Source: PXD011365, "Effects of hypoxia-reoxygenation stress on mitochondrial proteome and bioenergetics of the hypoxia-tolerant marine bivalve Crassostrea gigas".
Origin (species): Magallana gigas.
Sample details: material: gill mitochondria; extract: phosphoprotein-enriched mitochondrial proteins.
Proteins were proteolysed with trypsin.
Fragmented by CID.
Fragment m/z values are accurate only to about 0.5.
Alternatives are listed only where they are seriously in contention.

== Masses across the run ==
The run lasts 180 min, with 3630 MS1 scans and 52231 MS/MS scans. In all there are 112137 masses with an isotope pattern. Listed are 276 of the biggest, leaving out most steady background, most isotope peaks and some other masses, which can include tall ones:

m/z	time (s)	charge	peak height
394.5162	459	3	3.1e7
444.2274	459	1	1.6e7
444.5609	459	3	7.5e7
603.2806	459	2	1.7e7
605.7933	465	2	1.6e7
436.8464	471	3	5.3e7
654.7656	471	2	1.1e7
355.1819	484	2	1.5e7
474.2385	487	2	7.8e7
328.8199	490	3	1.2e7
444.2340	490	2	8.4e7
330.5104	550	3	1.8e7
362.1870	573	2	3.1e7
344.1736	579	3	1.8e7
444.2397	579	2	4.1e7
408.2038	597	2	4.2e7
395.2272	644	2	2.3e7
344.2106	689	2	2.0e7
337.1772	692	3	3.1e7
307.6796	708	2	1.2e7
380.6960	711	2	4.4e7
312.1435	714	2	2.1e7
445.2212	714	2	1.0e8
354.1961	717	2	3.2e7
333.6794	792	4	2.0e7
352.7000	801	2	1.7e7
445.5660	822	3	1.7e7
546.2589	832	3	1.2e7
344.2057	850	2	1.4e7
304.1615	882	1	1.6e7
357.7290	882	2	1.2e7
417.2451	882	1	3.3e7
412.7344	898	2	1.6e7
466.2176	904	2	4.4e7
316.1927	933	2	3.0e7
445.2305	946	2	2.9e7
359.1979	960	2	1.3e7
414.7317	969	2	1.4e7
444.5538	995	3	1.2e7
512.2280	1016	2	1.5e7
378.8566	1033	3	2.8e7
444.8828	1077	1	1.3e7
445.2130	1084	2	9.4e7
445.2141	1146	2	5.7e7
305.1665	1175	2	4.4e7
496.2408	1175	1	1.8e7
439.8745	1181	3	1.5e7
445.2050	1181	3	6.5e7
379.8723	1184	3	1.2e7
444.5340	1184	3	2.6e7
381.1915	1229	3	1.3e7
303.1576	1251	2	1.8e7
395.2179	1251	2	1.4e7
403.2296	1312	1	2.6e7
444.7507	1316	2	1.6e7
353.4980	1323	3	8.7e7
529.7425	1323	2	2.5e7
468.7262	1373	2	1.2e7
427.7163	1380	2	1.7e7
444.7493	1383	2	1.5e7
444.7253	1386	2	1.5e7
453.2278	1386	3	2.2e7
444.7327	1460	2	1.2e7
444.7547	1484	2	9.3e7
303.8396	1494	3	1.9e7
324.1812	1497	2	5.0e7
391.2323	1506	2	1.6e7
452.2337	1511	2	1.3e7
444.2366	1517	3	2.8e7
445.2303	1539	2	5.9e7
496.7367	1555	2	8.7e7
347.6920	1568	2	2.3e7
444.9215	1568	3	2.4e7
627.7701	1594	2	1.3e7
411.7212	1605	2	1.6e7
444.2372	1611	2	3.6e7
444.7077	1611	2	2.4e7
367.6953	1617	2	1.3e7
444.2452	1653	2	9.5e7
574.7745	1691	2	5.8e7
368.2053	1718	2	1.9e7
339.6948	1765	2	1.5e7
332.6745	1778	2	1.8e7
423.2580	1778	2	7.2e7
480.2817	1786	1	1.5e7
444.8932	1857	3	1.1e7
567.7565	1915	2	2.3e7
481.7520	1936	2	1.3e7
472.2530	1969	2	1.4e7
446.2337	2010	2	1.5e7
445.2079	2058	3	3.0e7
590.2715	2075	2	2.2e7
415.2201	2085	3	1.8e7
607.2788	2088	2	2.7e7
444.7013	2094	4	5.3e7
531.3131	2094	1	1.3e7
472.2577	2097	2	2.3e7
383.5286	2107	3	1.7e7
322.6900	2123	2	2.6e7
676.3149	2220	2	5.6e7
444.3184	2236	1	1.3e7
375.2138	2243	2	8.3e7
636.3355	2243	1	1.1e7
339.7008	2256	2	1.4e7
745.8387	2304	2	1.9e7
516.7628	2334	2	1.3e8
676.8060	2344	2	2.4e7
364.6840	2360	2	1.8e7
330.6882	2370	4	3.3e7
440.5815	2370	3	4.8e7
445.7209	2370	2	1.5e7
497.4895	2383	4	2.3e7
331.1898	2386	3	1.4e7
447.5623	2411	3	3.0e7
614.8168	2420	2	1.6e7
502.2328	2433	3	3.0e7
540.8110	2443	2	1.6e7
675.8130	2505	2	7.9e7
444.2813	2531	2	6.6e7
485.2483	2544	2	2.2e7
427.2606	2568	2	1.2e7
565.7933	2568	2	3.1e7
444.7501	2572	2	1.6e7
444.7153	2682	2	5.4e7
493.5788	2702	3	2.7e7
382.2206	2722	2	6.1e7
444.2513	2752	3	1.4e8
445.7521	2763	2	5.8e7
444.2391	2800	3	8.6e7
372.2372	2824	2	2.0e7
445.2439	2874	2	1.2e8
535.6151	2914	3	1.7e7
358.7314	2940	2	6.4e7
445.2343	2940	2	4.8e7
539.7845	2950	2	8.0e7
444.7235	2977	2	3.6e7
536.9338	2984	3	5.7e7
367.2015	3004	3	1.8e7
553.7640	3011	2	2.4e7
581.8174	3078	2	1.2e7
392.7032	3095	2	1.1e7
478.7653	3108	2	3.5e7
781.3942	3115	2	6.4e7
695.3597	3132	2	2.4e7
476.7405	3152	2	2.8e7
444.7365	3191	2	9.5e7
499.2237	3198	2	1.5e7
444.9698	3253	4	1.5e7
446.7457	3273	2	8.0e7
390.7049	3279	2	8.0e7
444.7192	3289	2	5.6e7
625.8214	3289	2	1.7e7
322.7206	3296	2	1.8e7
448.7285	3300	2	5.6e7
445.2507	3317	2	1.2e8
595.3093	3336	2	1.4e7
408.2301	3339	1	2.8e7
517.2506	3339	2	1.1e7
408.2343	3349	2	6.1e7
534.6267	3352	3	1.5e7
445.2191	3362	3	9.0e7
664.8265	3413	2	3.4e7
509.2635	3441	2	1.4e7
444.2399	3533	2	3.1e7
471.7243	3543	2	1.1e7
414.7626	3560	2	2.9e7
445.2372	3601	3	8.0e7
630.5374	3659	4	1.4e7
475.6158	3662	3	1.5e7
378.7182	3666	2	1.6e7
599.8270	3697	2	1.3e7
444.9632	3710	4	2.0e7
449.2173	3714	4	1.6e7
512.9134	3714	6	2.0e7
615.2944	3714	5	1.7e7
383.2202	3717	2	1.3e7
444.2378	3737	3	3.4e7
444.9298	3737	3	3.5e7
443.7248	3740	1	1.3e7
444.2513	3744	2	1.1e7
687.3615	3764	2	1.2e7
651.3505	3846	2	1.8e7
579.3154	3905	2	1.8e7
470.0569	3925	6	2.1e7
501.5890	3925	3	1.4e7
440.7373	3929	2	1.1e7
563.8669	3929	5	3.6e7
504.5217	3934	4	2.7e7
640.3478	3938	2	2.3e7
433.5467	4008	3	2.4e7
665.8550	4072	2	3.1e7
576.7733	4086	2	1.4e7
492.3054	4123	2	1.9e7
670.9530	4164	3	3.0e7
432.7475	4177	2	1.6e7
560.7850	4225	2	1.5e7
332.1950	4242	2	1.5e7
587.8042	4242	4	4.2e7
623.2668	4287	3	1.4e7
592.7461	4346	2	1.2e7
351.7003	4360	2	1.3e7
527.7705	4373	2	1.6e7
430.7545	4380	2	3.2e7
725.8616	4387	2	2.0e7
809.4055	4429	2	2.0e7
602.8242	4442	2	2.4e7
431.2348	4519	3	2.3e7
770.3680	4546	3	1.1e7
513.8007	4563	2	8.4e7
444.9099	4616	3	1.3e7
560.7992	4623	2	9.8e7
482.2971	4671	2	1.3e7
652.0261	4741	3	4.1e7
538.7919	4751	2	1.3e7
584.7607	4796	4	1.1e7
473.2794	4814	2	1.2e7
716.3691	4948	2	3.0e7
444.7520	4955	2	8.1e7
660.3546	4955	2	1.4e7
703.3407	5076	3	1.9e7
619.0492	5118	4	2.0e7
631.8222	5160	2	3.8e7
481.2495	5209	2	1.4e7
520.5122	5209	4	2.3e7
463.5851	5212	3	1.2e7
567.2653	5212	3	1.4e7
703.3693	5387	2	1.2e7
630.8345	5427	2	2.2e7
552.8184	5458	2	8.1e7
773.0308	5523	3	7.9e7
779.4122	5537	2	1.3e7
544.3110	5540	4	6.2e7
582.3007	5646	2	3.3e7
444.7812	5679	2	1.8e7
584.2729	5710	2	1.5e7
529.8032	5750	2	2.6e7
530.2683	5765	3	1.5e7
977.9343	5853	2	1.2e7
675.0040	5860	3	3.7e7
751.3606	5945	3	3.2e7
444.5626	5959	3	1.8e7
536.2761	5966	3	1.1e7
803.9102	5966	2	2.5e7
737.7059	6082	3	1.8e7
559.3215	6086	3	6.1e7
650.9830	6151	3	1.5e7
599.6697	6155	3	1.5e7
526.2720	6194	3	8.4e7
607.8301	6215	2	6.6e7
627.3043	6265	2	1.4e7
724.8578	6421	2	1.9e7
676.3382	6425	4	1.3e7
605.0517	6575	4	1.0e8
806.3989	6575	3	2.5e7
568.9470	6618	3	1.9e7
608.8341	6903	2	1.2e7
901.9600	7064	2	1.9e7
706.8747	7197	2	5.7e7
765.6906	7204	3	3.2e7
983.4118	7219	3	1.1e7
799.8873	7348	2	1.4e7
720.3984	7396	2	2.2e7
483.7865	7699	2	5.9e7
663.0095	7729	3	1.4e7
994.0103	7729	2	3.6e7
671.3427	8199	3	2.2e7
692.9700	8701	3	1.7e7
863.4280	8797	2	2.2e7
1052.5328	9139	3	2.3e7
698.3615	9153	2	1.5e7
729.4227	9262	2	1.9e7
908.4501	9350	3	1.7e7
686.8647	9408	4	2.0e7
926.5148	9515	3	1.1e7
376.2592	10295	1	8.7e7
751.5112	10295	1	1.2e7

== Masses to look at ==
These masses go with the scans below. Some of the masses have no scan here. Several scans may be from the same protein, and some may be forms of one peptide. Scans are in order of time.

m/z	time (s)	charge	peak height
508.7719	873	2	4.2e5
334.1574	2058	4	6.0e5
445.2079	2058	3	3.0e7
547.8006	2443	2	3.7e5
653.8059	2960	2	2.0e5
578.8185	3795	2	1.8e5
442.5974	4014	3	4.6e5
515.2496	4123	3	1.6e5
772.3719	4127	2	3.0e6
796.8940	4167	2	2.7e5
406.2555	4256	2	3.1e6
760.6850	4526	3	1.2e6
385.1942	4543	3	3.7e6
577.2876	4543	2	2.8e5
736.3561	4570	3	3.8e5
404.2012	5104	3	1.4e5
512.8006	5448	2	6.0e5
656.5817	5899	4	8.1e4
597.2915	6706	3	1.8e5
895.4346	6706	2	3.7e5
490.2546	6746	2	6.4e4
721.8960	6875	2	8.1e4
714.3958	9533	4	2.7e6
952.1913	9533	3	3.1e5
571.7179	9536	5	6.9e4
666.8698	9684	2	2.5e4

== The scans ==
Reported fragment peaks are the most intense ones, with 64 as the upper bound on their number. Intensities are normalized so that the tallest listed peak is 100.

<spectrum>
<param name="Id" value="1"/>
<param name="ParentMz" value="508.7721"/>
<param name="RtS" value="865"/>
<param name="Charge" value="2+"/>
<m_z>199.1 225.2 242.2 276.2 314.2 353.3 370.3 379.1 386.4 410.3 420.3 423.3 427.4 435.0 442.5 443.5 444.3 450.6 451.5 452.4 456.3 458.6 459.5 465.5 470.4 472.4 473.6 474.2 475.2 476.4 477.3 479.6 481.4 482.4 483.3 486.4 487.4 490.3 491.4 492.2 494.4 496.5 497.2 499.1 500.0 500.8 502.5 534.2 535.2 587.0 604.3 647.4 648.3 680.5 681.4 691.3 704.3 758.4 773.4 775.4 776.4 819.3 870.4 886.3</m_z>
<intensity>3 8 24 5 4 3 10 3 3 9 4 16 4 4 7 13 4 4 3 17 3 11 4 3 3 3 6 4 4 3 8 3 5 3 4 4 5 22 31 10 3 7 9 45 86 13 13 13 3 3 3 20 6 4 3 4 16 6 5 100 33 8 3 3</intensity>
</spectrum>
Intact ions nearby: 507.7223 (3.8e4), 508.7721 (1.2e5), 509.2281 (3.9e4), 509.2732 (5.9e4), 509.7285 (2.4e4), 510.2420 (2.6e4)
Possible sequences:
1. IQQINSGEK: 99%
Source protein: Small ribosomal subunit protein mS35 mitochondrial conserved domain-containing protein (A0A8W8JKB5, Magallana gigas)
Fragment assignments: 775.4 = y7, 500.0 = precursor-H2O++, 776.4 = y7 isotope, 242.2 = b2, 647.4 = y6, 452.4 = y8++, 443.5 = y8-H2O++, 534.2 = y5, 370.3 = b3, 225.2 = b2-NH3, 758.4 = y7-NH3, 648.3 = y6 isotope, 276.2 = y2, 483.3 = b4, 420.3 = y4, 870.4 = b8, 535.2 = y5 isotope

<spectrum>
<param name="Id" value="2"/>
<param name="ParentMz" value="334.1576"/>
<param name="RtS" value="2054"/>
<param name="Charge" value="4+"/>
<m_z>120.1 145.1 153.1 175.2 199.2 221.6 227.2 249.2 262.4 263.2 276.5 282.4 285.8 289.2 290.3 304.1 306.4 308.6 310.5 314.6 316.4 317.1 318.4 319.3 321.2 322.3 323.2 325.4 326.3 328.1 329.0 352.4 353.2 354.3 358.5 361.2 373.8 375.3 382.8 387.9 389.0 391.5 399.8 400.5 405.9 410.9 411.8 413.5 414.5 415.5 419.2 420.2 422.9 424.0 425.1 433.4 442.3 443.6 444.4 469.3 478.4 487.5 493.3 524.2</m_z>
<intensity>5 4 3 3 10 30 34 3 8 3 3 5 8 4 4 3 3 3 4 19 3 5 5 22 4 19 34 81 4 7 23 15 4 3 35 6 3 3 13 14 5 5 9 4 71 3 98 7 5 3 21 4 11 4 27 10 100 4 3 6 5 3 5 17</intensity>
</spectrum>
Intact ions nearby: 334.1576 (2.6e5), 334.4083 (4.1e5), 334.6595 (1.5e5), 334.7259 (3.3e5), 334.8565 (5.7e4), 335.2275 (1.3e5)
Possible sequences:
1. TC[Carbamidomethyl]VEHHTFFR: 99%
Source protein: FERM domain-containing protein (A0A8W8MXX5, Magallana gigas)
Fragment assignments: 411.8 = y9+++, 325.4 = y7+++, 358.5 = y8+++, 314.6 = b5++, 322.3 = y2, 382.8 = b6++, 422.9 = y6++, 433.4 = b7++, 285.8 = y4++, 361.2 = b3, 469.3 = y3, 120.1 = imm. F, 175.2 = y1

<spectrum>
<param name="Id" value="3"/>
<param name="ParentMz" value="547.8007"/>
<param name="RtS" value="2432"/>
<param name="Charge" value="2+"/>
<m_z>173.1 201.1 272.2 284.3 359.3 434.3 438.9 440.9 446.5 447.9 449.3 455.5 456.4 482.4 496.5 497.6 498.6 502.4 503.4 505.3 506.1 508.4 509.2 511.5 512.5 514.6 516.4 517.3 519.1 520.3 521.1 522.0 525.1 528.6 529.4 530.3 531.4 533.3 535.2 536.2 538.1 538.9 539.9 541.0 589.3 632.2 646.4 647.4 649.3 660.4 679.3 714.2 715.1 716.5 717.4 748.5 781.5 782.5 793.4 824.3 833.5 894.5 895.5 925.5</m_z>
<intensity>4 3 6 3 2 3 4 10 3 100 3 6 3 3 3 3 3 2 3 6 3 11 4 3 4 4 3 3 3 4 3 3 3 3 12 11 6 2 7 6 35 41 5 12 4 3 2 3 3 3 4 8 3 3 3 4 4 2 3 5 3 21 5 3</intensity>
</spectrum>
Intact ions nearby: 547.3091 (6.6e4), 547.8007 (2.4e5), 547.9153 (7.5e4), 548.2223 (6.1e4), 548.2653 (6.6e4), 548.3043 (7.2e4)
Possible sequences:
1. FLTERTATR: 25%
2. VVRFSGSSQK: 15%
Source protein: Uncharacterized protein (A0A8W8IH53, Magallana gigas), if the peptide is right
Fragment assignments (top candidate): 447.9 = y4, 538.9 = precursor-H2O++, 748.5 = b6, 647.4 = b5

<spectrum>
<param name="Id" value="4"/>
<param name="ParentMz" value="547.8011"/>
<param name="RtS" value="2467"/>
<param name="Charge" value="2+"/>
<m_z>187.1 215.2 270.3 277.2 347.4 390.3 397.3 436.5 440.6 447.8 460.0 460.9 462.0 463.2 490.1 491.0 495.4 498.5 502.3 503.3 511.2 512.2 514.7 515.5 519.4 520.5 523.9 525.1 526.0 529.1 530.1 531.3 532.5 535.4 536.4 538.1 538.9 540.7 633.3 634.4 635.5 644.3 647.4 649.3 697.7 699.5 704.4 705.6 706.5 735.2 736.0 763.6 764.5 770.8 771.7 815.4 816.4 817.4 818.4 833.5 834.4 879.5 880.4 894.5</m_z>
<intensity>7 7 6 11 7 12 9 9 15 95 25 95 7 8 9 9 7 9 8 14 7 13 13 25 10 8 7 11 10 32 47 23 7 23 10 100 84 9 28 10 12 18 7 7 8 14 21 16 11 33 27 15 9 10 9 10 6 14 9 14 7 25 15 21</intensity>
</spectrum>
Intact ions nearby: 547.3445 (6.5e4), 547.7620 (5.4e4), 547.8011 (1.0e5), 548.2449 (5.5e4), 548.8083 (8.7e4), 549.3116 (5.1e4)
Possible sequences:
1. FLTERTATR: 95%
Source protein: Uncharacterized protein (A0A8W8IH53, Magallana gigas)
Fragment assignments: 460.9 = b8++, 817.4 = y7-NH3, 818.4 = y7-NH3 isotope, 463.2 = a4, 347.4 = y3, 647.4 = b5

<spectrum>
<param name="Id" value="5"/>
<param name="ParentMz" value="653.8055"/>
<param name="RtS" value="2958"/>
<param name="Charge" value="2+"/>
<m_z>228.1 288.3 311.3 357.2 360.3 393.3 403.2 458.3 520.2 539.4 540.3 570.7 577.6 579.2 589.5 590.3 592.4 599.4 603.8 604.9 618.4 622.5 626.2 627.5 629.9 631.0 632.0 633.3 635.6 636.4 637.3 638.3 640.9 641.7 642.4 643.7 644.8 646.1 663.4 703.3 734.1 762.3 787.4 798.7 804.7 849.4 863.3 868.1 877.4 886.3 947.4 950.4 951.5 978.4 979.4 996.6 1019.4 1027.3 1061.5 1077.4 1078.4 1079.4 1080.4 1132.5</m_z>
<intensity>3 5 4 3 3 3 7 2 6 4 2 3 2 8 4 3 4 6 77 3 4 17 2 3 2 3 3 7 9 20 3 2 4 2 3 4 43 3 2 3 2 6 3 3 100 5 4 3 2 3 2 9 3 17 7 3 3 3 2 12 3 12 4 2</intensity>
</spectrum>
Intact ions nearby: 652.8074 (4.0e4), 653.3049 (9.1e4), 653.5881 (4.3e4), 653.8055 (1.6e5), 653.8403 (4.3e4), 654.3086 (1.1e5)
Possible sequences:
1. NIETSELC[Carbamidomethyl]GGAR: 99%
Source protein: dynamin GTPase (CGI_10003697, K1QY12, Magallana gigas)
Fragment assignments: 644.8 = precursor-H2O++, 1079.4 = y10, 950.4 = y9, 633.3 = y6, 520.2 = y5, 762.3 = y7, 849.4 = y8, 1080.4 = y10 isotope, 951.5 = y9 isotope, 360.3 = y4, 787.4 = b7, 357.2 = b3, 1132.5 = b11, 947.4 = b8, 458.3 = b4

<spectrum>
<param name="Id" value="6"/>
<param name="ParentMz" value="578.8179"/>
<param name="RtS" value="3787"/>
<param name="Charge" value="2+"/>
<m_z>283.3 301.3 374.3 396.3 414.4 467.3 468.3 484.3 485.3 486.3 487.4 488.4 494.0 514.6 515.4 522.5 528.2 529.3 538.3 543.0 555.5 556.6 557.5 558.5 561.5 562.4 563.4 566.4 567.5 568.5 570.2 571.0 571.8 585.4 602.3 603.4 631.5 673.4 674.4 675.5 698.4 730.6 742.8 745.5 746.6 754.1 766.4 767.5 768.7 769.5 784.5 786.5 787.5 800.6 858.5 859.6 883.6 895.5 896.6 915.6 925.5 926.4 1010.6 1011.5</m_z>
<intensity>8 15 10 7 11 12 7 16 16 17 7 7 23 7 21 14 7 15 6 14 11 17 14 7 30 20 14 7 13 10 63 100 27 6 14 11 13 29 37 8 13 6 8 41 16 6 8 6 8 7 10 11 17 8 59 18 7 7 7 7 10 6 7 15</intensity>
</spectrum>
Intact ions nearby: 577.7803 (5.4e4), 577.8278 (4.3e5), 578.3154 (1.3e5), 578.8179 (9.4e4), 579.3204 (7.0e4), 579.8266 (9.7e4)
Possible sequences:
1. GANQLADIVQK: 99%
Source protein: Uncharacterized protein (A0A8W8KMQ8, Magallana gigas)
Fragment assignments: 570.2 = precursor-H2O++, 673.4 = y6, 484.3 = b5, 1011.5 = y9-NH3, 602.3 = y5, 467.3 = b5-NH3, 555.5 = b6, 786.5 = y7, 374.3 = y3, 766.4 = b8-NH3, 538.3 = b6-NH3, 585.4 = y5-NH3

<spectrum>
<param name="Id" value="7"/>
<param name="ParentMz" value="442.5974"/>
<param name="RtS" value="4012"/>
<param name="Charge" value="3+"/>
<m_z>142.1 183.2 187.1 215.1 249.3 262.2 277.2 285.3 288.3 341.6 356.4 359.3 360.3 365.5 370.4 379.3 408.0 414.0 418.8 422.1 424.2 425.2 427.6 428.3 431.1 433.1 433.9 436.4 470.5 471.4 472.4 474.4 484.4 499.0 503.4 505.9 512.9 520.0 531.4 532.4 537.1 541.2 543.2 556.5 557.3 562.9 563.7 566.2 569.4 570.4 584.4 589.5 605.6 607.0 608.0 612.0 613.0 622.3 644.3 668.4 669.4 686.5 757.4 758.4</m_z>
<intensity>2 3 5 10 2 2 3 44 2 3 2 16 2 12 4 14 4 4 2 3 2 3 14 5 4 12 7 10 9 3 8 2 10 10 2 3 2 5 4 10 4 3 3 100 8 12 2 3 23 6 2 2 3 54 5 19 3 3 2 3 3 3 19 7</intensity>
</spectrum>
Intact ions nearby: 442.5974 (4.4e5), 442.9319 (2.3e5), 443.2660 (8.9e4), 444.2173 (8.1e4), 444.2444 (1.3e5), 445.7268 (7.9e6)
Possible sequences:
1. ITDGKELPIAIR: 99%
Source protein: Uncharacterized protein (CGI_10004918, K1QRY9, Magallana gigas)
Fragment assignments: 556.5 = y10++, 607.0 = y11++, 285.3 = y5++, 569.4 = y5, 757.4 = b7, 359.3 = y3, 379.3 = b7++, 427.6 = b8++, 215.1 = b2, 499.0 = y9++, 484.4 = b9++, 470.5 = y8++, 472.4 = y4, 758.4 = b7 isotope, 570.4 = y5 isotope, 187.1 = a2, 644.3 = b6, 360.3 = y3 isotope, 288.3 = y2

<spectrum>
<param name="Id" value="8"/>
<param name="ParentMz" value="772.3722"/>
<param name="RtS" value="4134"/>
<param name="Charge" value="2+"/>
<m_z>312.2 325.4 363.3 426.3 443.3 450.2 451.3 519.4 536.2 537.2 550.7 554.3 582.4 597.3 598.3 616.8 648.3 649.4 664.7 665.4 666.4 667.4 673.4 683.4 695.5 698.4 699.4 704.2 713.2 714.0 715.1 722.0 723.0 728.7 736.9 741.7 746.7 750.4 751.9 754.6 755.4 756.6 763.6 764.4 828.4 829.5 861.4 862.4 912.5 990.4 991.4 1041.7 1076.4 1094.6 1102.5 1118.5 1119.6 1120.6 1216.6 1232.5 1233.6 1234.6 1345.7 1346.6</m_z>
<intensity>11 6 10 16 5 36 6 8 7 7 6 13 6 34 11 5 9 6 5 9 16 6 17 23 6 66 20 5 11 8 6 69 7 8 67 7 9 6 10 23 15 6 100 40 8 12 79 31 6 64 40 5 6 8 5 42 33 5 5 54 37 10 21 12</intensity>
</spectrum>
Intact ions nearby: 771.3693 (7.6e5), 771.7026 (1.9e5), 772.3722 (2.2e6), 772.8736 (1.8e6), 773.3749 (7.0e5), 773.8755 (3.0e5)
Possible sequences:
1. TPLNQEYTFSSTR: 99%
Source protein: Uncharacterized protein (CGI_10004918, K1QRY9, Magallana gigas)
Fragment assignments: 763.6 = precursor-H2O++, 861.4 = y7, 722.0 = y12++, 698.4 = y6, 990.4 = y8, 1232.5 = y10, 1118.5 = y9, 991.4 = y8 isotope, 1233.6 = y10 isotope, 450.2 = y4, 597.3 = y5, 1119.6 = y9 isotope, 862.4 = y7 isotope, 683.4 = b6, 1345.7 = y11, 699.4 = y6 isotope, 673.4 = y11++, 426.3 = b4, 666.4 = b6-NH3, 554.3 = b5, 1346.6 = y11 isotope, 312.2 = b3, 598.3 = y5 isotope, 363.3 = y3, 1094.6 = b9, 828.4 = b7-H2O, 536.2 = b5-H2O, 550.7 = y9-H2O++, 451.3 = y4 isotope, 667.4 = b6-NH3 isotope, 1076.4 = b9-H2O, 616.8 = y10++

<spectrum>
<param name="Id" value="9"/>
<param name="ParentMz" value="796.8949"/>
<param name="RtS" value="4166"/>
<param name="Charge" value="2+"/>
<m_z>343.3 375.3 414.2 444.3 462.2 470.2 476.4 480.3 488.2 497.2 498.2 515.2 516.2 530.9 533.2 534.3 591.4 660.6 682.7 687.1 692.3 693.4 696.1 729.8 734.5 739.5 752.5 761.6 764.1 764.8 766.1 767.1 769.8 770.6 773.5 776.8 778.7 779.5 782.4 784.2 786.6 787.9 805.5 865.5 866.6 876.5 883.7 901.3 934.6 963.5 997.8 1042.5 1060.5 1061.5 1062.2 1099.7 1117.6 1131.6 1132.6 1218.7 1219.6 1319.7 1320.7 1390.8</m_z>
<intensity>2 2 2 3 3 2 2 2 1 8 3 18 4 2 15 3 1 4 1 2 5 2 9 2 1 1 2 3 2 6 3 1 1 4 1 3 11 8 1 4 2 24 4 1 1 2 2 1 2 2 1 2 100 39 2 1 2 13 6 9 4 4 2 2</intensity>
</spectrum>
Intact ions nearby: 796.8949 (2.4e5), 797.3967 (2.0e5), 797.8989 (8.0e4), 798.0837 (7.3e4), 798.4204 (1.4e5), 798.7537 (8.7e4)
Possible sequences:
1. AMATSAPSALTDSELK: 99%
Source protein: Letm1 RBD domain-containing protein (A0A8W8KXU2, Magallana gigas)
Fragment assignments: 1060.5 = y10, 1061.5 = y10 isotope, 787.9 = precursor-H2O++, 515.2 = b6-H2O, 533.2 = b6, 1131.6 = y11, 696.1 = y14++, 1218.7 = y12, 1132.6 = y11 isotope, 692.3 = y6, 805.5 = y7, 1219.6 = y12 isotope, 1319.7 = y13, 660.6 = y13++, 444.3 = b5-H2O, 534.3 = b6 isotope, 462.2 = b5, 761.6 = y15++, 876.5 = y8, 476.4 = y4, 693.4 = y6 isotope, 1320.7 = y13 isotope

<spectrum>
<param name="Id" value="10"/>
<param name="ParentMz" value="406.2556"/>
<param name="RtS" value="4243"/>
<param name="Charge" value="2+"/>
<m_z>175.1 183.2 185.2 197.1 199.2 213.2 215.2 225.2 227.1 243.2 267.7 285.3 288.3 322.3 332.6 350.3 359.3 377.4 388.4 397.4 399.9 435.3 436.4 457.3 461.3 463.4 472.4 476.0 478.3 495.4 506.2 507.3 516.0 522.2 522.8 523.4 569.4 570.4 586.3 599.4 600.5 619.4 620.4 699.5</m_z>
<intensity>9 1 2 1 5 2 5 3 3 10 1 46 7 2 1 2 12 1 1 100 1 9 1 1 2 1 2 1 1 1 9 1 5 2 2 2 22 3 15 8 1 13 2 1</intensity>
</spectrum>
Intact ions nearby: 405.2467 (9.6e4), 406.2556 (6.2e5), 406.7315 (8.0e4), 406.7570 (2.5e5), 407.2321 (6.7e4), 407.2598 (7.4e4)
Relative to scan 7, this peptide measures about 514.27 Da lighter. Shared peaks include that scan's y2, y3, y5 and y5++. Moved by the same mass: scan 7's b7 to 243.2 (b2 here).
Possible sequences:
1. ELPIAIR: 98%
Source protein: Uncharacterized protein (CGI_10004918, K1QRY9, Magallana gigas)
Fragment assignments: 397.4 = precursor-H2O++, 285.3 = y5++, 569.4 = y5, 619.4 = b6-H2O, 359.3 = y3, 243.2 = b2, 435.3 = b4-H2O, 175.1 = y1, 288.3 = y2, 215.2 = a2, 570.4 = y5 isotope, 225.2 = b2-H2O, 322.3 = b3-H2O, 620.4 = b6-H2O isotope, 436.4 = b4-H2O isotope

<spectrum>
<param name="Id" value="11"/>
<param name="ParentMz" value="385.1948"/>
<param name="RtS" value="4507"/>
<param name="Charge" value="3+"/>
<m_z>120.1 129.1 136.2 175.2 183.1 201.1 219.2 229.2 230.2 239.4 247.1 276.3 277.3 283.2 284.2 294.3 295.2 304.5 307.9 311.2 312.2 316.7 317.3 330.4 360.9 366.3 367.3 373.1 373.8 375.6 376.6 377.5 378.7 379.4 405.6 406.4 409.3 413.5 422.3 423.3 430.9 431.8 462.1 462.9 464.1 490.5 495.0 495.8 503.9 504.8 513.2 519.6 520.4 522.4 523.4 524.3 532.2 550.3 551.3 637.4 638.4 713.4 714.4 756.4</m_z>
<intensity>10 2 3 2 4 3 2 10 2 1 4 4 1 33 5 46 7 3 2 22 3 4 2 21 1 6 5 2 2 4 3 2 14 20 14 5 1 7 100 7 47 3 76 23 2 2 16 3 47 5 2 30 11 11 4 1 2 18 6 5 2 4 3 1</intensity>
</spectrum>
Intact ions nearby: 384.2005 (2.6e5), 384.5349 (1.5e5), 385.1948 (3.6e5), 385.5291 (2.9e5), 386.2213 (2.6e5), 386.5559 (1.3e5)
Possible sequences:
1. FYSPHIDFK: 99%
Source protein: NADH dehydrogenase [ubiquinone] 1 alpha subcomplex subunit 4 (A0A8W8ND54, Magallana gigas)
Fragment assignments: 422.3 = y7++, 503.9 = y8++, 430.9 = b7++, 294.3 = y2, 283.2 = a2, 311.2 = b2, 330.4 = y5++, 378.7 = y6++, 522.4 = y4, 120.1 = imm. F, 316.7 = b5++, 523.4 = y4 isotope, 136.2 = imm. Y, 756.4 = y6

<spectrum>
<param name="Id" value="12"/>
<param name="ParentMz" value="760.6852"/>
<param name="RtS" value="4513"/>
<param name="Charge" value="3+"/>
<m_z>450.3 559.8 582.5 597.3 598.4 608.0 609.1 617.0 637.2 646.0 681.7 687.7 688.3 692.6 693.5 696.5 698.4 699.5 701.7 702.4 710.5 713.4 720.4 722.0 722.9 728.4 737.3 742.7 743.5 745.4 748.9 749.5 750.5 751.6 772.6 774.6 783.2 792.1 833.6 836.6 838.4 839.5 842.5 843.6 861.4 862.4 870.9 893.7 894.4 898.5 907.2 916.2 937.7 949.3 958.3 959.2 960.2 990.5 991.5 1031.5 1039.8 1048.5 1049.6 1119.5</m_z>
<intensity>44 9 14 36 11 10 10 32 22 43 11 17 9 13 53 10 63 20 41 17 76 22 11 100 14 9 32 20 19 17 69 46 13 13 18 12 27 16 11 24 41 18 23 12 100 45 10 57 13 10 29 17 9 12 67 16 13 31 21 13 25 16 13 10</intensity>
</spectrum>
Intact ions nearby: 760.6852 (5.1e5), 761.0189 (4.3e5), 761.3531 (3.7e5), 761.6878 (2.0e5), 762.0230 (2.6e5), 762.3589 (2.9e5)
Against scan 8, this peptide measures about 736.30 Da heavier. Recurring here: scan 8's y4, y5, y6, y7, y8, y10++ and y12++. Moved by the same mass: scan 8's b3 to 1048.5 (b9 here).
Possible sequences:
1. SDYENKTPLNQEYTFSSTR: 99%
Source protein: Uncharacterized protein (CGI_10004918, K1QRY9, Magallana gigas)
Fragment assignments: 722.0 = y12++, 861.4 = y7, 710.5 = b12++, 958.3 = y16++, 698.4 = y6, 893.7 = y15++, 693.5 = y17+++, 862.4 = y7 isotope, 450.3 = y4, 646.0 = b11++, 838.4 = b7, 597.3 = y5, 617.0 = y10++, 737.3 = b6, 990.5 = y8, 1039.8 = y17++, 836.6 = y14++, 842.5 = b14++, 991.5 = y8 isotope, 699.5 = y6 isotope, 772.6 = y13++, 839.5 = b7 isotope, 916.2 = b15++, 792.1 = b13++, 1048.5 = b9, 598.4 = y5 isotope, 559.8 = y9++

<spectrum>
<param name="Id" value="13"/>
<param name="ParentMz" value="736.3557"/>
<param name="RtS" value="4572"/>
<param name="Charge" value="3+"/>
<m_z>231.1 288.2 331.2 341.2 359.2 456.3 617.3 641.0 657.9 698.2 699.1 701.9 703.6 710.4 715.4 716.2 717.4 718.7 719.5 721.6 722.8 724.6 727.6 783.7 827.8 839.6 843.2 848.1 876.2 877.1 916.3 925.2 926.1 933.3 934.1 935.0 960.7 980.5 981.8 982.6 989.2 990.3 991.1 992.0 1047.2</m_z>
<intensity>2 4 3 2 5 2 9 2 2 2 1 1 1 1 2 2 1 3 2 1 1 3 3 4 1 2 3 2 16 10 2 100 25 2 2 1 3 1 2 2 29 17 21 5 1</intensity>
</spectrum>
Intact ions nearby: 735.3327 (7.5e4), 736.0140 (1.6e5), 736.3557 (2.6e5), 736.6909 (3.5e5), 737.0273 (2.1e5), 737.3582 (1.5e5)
Possible sequences:
1. TEGAPGEGGDAALLEEGGALHGAK: 90%
Source protein: FERM domain-containing protein (A0A8W8MXX5, Magallana gigas)
Fragment assignments: 925.2 = y20++, 989.2 = y22++, 876.2 = y19++, 617.3 = y20+++, 359.2 = b4, 783.7 = y17++, 288.2 = b3, 331.2 = a4, 960.7 = y21++

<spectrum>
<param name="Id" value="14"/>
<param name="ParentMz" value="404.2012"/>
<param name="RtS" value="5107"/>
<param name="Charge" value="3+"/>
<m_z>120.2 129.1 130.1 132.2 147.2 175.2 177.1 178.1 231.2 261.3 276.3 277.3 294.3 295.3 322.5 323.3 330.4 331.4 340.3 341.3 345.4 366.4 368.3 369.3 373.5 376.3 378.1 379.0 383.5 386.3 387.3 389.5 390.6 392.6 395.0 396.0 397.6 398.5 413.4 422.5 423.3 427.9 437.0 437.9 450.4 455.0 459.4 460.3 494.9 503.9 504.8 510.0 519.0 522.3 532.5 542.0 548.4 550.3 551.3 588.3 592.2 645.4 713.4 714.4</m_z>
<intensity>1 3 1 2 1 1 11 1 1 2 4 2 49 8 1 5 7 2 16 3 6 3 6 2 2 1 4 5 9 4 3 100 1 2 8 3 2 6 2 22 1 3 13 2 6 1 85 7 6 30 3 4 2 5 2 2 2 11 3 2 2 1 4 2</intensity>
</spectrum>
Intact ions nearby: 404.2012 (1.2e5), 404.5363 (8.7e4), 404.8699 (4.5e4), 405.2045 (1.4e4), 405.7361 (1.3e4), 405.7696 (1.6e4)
Relative to scan 11, the neutral mass is about 57.02 Da heavier. Recurring here: scan 11's y2, y4, y6++, y7++ and y8++. Moved by the same mass, divided by the ion's charge: scan 11's b2 to 368.3, b5++ to 345.4, b7++ to 459.4.
Possible sequences:
1. [Carbamidomethyl]-FYSPHIDFK: 75%
Source protein: NADH dehydrogenase [ubiquinone] 1 alpha subcomplex subunit 4 (A0A8W8ND54, Magallana gigas), if the peptide is right
Fragment assignments: 459.4 = b7++, 294.3 = y2, 503.9 = y8++, 422.5 = y7++, 340.3 = a2, 177.1 = a1, 345.4 = b5++, 368.3 = b2, 379.0 = y6++, 522.3 = y4, 369.3 = b2 isotope

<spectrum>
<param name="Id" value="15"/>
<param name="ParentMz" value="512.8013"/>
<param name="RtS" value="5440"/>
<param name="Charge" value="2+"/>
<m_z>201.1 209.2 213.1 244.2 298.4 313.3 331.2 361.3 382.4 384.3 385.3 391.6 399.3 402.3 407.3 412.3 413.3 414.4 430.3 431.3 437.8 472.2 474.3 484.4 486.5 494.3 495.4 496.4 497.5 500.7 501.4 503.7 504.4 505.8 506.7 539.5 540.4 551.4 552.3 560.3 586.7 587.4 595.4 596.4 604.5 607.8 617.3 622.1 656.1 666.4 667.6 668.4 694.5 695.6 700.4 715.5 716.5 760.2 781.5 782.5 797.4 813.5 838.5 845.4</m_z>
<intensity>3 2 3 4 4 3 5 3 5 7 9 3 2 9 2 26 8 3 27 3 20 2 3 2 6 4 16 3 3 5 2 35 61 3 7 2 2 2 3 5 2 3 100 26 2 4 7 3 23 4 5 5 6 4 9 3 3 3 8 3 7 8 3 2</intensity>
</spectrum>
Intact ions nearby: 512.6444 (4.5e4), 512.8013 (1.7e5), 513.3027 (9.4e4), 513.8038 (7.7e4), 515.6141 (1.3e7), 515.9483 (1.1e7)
Possible sequences:
1. WGSVPLPIR: 99%
Source protein: Small ribosomal subunit protein mS35 mitochondrial conserved domain-containing protein (A0A8W8JKB5, Magallana gigas)
Fragment assignments: 595.4 = y5, 503.7 = precursor-H2O++, 430.3 = b4, 596.4 = y5 isotope, 412.3 = b4-H2O, 402.3 = a4, 385.3 = y3, 413.3 = b4-H2O isotope, 781.5 = y7, 694.5 = y6, 331.2 = b3, 244.2 = b2, 431.3 = b4 isotope, 838.5 = y8, 782.5 = y7 isotope

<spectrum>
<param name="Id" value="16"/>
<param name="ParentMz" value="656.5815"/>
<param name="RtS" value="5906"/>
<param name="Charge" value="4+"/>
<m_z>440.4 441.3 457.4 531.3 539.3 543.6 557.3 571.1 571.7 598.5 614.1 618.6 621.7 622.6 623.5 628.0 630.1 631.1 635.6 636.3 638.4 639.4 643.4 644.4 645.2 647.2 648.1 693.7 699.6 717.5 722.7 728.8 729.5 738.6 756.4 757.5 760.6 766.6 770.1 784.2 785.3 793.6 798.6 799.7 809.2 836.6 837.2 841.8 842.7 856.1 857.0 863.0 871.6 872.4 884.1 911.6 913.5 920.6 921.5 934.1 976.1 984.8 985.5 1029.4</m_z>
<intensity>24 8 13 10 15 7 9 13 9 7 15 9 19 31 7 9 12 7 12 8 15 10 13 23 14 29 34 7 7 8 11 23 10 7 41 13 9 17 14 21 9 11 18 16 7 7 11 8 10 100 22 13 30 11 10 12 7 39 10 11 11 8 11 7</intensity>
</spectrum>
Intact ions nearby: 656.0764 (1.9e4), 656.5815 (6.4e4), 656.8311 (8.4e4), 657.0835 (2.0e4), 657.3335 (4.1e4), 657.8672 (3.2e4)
Possible sequences:
1. KVVISQEEN[Deamidated]GDDIDHDALLAEAIK: 90%
Source protein: FERM domain-containing protein (A0A8W8MXX5, Magallana gigas)
Fragment assignments: 856.1 = y16++, 756.4 = a7, 920.6 = y17++, 440.4 = b4, 644.4 = y6, 798.6 = y15++, 770.1 = y14++, 457.4 = b8++, 934.1 = b17++, 531.3 = y5, 441.3 = b4 isotope, 598.5 = y11++, 913.5 = b8, 543.6 = b10++

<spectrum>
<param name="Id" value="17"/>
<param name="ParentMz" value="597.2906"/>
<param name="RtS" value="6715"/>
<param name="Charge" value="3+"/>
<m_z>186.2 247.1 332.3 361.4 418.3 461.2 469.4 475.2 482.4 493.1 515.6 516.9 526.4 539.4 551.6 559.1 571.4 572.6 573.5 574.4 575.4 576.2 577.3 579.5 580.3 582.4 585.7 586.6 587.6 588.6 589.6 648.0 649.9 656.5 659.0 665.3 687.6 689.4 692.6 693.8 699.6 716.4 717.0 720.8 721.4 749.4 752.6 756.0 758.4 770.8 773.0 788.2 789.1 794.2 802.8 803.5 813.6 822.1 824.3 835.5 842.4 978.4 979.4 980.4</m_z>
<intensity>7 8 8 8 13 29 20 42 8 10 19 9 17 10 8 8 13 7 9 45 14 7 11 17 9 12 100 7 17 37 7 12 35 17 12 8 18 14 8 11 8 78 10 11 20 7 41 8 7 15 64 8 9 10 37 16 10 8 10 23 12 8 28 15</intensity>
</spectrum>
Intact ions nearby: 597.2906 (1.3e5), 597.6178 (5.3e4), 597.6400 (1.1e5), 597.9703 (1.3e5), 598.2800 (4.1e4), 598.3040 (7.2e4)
Possible sequences:
1. GQTPEEAELNFLENAK: 99%
Source protein: FERM domain-containing protein (A0A8W8MXX5, Magallana gigas)
Fragment assignments: 574.4 = y5, 475.2 = y8++, 752.6 = y13++, 802.8 = y14++, 461.2 = y4, 835.5 = y7, 721.4 = y6, 469.4 = b9-H2O++, 656.5 = b12-H2O++, 526.4 = b10-H2O++, 575.4 = y5 isotope, 418.3 = y7++, 842.4 = b8, 813.6 = b15-H2O++, 539.4 = y9++, 332.3 = y3, 665.3 = b12++, 361.4 = y6++, 186.2 = b2

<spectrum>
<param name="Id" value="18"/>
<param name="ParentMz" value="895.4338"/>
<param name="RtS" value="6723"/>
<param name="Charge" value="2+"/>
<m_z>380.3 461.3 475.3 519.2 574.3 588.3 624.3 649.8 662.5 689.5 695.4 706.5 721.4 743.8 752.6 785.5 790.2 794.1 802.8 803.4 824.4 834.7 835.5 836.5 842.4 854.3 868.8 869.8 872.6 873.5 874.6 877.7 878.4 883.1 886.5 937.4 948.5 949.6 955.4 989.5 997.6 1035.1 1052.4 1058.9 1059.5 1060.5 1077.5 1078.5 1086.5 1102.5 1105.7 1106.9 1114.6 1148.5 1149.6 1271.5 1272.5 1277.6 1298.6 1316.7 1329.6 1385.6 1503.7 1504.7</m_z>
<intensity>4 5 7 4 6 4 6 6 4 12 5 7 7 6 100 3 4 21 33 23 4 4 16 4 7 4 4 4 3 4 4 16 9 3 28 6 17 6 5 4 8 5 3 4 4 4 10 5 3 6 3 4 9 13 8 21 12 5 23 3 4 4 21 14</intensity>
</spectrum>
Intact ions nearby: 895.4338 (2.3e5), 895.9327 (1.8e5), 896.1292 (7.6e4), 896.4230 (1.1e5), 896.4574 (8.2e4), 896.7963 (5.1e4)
Same neutral mass as scan 17, in a different charge state and at about the same time. Recurring here: scan 17's b8, y4, y5, y6, y7, y13++ and y14++.
Possible sequences:
1. GQTPEEAELNFLENAK: 99%
Source protein: FERM domain-containing protein (A0A8W8MXX5, Magallana gigas)
Fragment assignments: 752.6 = y13++, 802.8 = y14++, 886.5 = precursor-H2O++, 794.1 = y14-H2O++, 1503.7 = y13, 948.5 = y8, 835.5 = y7, 1504.7 = y13 isotope, 1148.5 = y10, 1077.5 = y9, 1149.6 = y10 isotope, 721.4 = y6, 842.4 = b8, 574.3 = y5, 624.3 = b6-H2O, 937.4 = b9-H2O, 949.6 = y8 isotope, 695.4 = b7-H2O, 955.4 = b9, 1277.6 = y11, 1078.5 = y9 isotope, 461.3 = y4, 1329.6 = b12, 824.4 = b8-H2O, 1059.5 = y9-H2O, 836.5 = y7 isotope, 1052.4 = b10-NH3

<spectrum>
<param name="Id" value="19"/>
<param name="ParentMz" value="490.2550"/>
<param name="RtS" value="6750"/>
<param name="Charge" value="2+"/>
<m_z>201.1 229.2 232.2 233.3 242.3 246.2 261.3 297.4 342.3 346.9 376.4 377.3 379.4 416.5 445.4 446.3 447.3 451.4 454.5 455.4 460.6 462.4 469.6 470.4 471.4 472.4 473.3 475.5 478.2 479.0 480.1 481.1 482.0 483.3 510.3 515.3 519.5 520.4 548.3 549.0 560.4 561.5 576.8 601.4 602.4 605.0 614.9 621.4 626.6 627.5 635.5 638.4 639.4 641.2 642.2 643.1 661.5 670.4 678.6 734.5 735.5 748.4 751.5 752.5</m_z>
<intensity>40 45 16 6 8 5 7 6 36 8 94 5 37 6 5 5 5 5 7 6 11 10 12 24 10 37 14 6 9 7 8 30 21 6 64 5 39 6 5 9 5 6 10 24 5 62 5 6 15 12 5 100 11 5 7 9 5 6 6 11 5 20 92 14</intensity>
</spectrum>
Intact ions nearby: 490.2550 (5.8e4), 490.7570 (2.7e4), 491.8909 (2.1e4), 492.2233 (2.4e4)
Possible sequences:
1. DIIQMFGR: 99%
Source protein: Caspase family p20 domain-containing protein (A0A8W8LBF6, Magallana gigas)
Fragment assignments: 638.4 = y5, 376.4 = y6++, 751.5 = y6, 510.3 = y4, 229.2 = b2, 201.1 = a2, 379.4 = y3, 342.3 = b3, 481.1 = precursor-H2O++, 470.4 = b4, 601.4 = b5, 748.4 = b6, 232.2 = y2, 752.5 = y6 isotope, 639.4 = y5 isotope, 471.4 = b4 isotope, 621.4 = y5-NH3, 602.4 = b5 isotope

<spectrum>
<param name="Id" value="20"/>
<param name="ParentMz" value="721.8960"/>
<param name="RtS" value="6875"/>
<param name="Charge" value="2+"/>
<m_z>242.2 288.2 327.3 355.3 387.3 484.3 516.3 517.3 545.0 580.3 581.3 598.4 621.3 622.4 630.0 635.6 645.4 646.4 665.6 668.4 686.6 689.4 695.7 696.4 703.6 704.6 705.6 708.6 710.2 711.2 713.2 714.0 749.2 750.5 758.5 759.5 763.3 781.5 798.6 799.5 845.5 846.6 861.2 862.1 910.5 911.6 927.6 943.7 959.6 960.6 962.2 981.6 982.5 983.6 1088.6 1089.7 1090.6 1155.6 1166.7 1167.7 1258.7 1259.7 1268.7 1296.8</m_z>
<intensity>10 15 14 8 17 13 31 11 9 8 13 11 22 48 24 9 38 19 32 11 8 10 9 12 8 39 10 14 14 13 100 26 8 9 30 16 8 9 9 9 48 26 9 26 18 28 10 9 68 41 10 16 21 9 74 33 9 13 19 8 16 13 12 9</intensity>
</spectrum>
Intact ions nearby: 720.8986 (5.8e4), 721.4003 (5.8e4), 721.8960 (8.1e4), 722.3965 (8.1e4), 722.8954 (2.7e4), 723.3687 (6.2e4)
Possible sequences:
1. IAGLENSLEEVIR: 99%
Source protein: Uncharacterized protein (A0A8W8KMQ8, Magallana gigas)
Fragment assignments: 713.2 = precursor-H2O++, 1088.6 = y9, 959.6 = y8, 845.5 = y7, 960.6 = y8 isotope, 645.4 = y5, 1089.7 = y9 isotope, 665.6 = y12++, 516.3 = y4, 758.5 = y6, 846.6 = y7 isotope, 630.0 = y11++, 646.4 = y5 isotope, 910.5 = b9-NH3, 387.3 = y3, 759.5 = y6 isotope, 1258.7 = y11, 288.2 = y2, 327.3 = a4, 581.3 = b6-NH3, 484.3 = b5, 1155.6 = b11, 1259.7 = y11 isotope, 1268.7 = b12, 598.4 = b6, 517.3 = y4 isotope, 668.4 = b7-NH3, 927.6 = b9, 242.2 = b3, 798.6 = b8, 781.5 = b8-NH3, 545.0 = y9++, 580.3 = b6-H2O, 355.3 = b4

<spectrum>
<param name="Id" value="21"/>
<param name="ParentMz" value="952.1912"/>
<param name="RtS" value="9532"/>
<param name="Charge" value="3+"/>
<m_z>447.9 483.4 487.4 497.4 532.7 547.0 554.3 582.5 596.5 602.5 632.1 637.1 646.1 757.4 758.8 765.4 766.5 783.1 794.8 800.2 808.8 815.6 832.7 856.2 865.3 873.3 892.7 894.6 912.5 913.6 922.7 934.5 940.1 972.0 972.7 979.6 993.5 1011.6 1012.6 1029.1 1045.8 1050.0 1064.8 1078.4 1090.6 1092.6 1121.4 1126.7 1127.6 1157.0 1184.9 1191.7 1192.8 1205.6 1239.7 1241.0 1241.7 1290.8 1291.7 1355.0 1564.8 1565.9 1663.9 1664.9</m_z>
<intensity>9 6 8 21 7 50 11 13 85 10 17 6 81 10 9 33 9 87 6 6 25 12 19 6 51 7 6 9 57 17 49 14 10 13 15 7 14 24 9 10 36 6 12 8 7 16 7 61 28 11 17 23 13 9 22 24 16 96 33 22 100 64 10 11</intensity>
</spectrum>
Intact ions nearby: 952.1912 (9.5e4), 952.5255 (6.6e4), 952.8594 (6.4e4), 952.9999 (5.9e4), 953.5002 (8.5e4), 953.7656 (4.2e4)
Possible sequences:
1. LSDDKVVHVVVVPDLLDVFYDLVQK: 99%
Source protein: Uncharacterized protein (CGI_10004918, K1QRY9, Magallana gigas)
Fragment assignments: 1564.8 = y13, 1290.8 = b23++ or b12, 783.1 = y13++, 596.5 = b11++, 646.1 = b12++, 1565.9 = y13 isotope, 1126.7 = y9, 912.5 = y7, 865.3 = b16++, 547.0 = b10++, 922.7 = b17++, 1045.8 = b19++, 765.4 = y6, 1127.6 = y9 isotope, 808.8 = b15++ or y21+++, 1011.6 = y8, 1191.7 = b11, 1355.0 = b24++, 1239.7 = y10, 497.4 = b9++, 832.7 = y14++, 1184.9 = b21++, 913.6 = y7 isotope, 1241.7 = b22++, 1092.6 = b10, 993.5 = b9, 1192.8 = b11 isotope, 972.0 = b18++ or y17-H2O++, 1664.9 = y14 isotope, 1663.9 = y14, 757.4 = b7, 602.5 = y5, 766.5 = y6 isotope, 1012.6 = y8 isotope, 447.9 = b8++, 487.4 = y4, 873.3 = y15-H2O++, 637.1 = b12-H2O++, 856.2 = b16-H2O++, 1050.0 = y18++

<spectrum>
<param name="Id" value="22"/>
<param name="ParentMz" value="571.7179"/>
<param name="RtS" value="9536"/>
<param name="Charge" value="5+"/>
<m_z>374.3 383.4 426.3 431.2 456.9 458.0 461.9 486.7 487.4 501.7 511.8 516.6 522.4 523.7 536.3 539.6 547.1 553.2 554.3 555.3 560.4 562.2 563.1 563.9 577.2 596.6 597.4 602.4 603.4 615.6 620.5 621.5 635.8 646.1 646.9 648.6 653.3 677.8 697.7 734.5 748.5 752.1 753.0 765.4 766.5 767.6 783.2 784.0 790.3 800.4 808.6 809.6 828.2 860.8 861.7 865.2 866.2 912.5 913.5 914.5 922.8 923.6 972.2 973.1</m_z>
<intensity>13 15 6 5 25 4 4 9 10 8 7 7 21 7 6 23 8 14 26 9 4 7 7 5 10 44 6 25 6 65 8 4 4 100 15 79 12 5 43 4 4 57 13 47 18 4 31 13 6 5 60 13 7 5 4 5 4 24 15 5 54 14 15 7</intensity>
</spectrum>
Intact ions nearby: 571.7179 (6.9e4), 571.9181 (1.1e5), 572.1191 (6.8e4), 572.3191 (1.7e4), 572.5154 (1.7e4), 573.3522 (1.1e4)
Same neutral mass as scan 21, in a different charge state and at about the same time. Shared peaks include that scan's b12++, b16++, b17++, y4, y5, y6, y7 and y13++.
Possible sequences:
1. LSDDKVVHVVVVPDLLDVFYDLVQK: 99%
Source protein: Uncharacterized protein (CGI_10004918, K1QRY9, Magallana gigas)
Fragment assignments: 646.1 = b12++, 648.6 = b18+++, 615.6 = b17+++, 808.6 = b15++, 752.1 = b14++, 922.8 = b17++, 765.4 = y6, 596.6 = b11++, 697.7 = b19+++, 783.2 = y13++, 456.9 = y7++, 602.4 = y5, 912.5 = y7, 539.6 = b15+++, 766.5 = y6 isotope, 913.5 = y7 isotope, 383.4 = y6++, 972.2 = b18++ or y17-H2O++, 374.3 = y3, 577.2 = b16+++, 487.4 = y4, 603.4 = y5 isotope, 865.2 = b16++, 431.2 = b4, 734.5 = y12++

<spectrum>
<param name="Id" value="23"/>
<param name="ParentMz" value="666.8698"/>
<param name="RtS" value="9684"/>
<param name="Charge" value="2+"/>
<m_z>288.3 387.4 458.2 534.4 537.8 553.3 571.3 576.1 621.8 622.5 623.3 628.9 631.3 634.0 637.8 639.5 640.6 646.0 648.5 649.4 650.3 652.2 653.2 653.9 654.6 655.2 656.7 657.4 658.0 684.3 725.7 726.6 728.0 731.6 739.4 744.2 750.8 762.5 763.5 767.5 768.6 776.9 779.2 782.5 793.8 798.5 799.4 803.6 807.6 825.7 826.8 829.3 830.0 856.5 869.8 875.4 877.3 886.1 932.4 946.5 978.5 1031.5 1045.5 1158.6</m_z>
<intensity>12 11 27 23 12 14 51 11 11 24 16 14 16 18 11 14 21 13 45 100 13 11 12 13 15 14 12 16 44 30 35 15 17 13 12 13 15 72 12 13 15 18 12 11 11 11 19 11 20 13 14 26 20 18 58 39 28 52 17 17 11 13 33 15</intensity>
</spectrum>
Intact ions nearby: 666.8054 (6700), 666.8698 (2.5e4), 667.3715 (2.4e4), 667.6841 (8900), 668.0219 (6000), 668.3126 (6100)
Possible sequences:
1. [Gln->pyro-Glu]-QFAQILDFVLR: 99%
Source protein: CYRIA/CYRIB Rac1 binding domain-containing protein (A0A8W8L7E3, Magallana gigas)
Fragment assignments: 649.4 = y5, 762.5 = y6, 571.3 = b5, 658.0 = precursor-H2O++, 875.4 = y7, 1045.5 = b9, 684.3 = b6, 458.2 = b4, 534.4 = y4, 799.4 = b7, 946.5 = b8, 631.3 = y5-H2O, 1158.6 = b10, 553.3 = b5-H2O, 650.3 = y5 isotope, 537.8 = y9++, 288.3 = y2, 763.5 = y6 isotope, 387.4 = y3

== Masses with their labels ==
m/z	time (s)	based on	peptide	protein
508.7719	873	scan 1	IQQINSGEK	Small ribosomal subunit protein mS35 mitochondrial conserved domain-containing protein (A0A8W8JKB5)
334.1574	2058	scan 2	TC[Carbamidomethyl]VEHHTFFR	FERM domain-containing protein (A0A8W8MXX5)
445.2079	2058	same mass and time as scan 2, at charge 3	TC[Carbamidomethyl]VEHHTFFR	FERM domain-containing protein (A0A8W8MXX5)
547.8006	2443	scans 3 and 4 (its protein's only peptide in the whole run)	FLTERTATR	Uncharacterized protein (A0A8W8IH53) (rests on one peptide)
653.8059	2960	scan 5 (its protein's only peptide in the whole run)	NIETSELC[Carbamidomethyl]GGAR	dynamin GTPase (K1QY12) (rests on one peptide)
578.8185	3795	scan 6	GANQLADIVQK	Uncharacterized protein (A0A8W8KMQ8)
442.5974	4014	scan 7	ITDGKELPIAIR	Uncharacterized protein (K1QRY9)
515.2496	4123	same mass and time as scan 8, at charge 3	TPLNQEYTFSSTR	Uncharacterized protein (K1QRY9)
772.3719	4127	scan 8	TPLNQEYTFSSTR	Uncharacterized protein (K1QRY9)
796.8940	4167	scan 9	AMATSAPSALTDSELK	Letm1 RBD domain-containing protein (A0A8W8KXU2)
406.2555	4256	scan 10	ELPIAIR	Uncharacterized protein (K1QRY9)
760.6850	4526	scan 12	SDYENKTPLNQEYTFSSTR	Uncharacterized protein (K1QRY9)
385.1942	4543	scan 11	FYSPHIDFK	NADH dehydrogenase [ubiquinone] 1 alpha subcomplex subunit 4 (A0A8W8ND54)
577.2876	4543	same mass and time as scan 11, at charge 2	FYSPHIDFK	NADH dehydrogenase [ubiquinone] 1 alpha subcomplex subunit 4 (A0A8W8ND54)
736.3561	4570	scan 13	TEGAPGEGGDAALLEEGGALHGAK	FERM domain-containing protein (A0A8W8MXX5)
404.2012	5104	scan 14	[Carbamidomethyl]-FYSPHIDFK (uncertain)	NADH dehydrogenase [ubiquinone] 1 alpha subcomplex subunit 4 (A0A8W8ND54), if the peptide is right
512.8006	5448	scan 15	WGSVPLPIR	Small ribosomal subunit protein mS35 mitochondrial conserved domain-containing protein (A0A8W8JKB5)
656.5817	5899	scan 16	KVVISQEEN[Deamidated]GDDIDHDALLAEAIK	FERM domain-containing protein (A0A8W8MXX5)
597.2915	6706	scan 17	GQTPEEAELNFLENAK	FERM domain-containing protein (A0A8W8MXX5)
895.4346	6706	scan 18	GQTPEEAELNFLENAK	FERM domain-containing protein (A0A8W8MXX5)
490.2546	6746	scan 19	DIIQMFGR	Caspase family p20 domain-containing protein (A0A8W8LBF6)
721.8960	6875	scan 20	IAGLENSLEEVIR	Uncharacterized protein (A0A8W8KMQ8)
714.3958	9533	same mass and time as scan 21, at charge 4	LSDDKVVHVVVVPDLLDVFYDLVQK	Uncharacterized protein (K1QRY9)
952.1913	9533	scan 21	LSDDKVVHVVVVPDLLDVFYDLVQK	Uncharacterized protein (K1QRY9)
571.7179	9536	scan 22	LSDDKVVHVVVVPDLLDVFYDLVQK	Uncharacterized protein (K1QRY9)
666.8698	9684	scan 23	[Gln->pyro-Glu]-QFAQILDFVLR	CYRIA/CYRIB Rac1 binding domain-containing protein (A0A8W8L7E3)

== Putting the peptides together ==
- Scans 1 and 15: 2 peptides of Small ribosomal subunit protein mS35 mitochondrial conserved domain-containing protein (A0A8W8JKB5, Magallana gigas). These scans cover residues 94-102 and 286-294 of its 350 residues.
- Scans 2, 13, 16, 17 and 18: 4 peptides of FERM domain-containing protein (A0A8W8MXX5, Magallana gigas). These scans cover residues 197-212, 299-308, 441-464 and 792-815 of its 846 residues.
- Scans 6 and 20: 2 peptides of Uncharacterized protein (A0A8W8KMQ8, Magallana gigas). These scans cover residues 321-333 and 377-387 of its 555 residues.
- Scans 7, 8, 10, 12, 21 and 22: 5 peptides of Uncharacterized protein (CGI_10004918, K1QRY9, Magallana gigas). These scans cover residues 95-113, 207-218 and 220-244 of its 307 residues.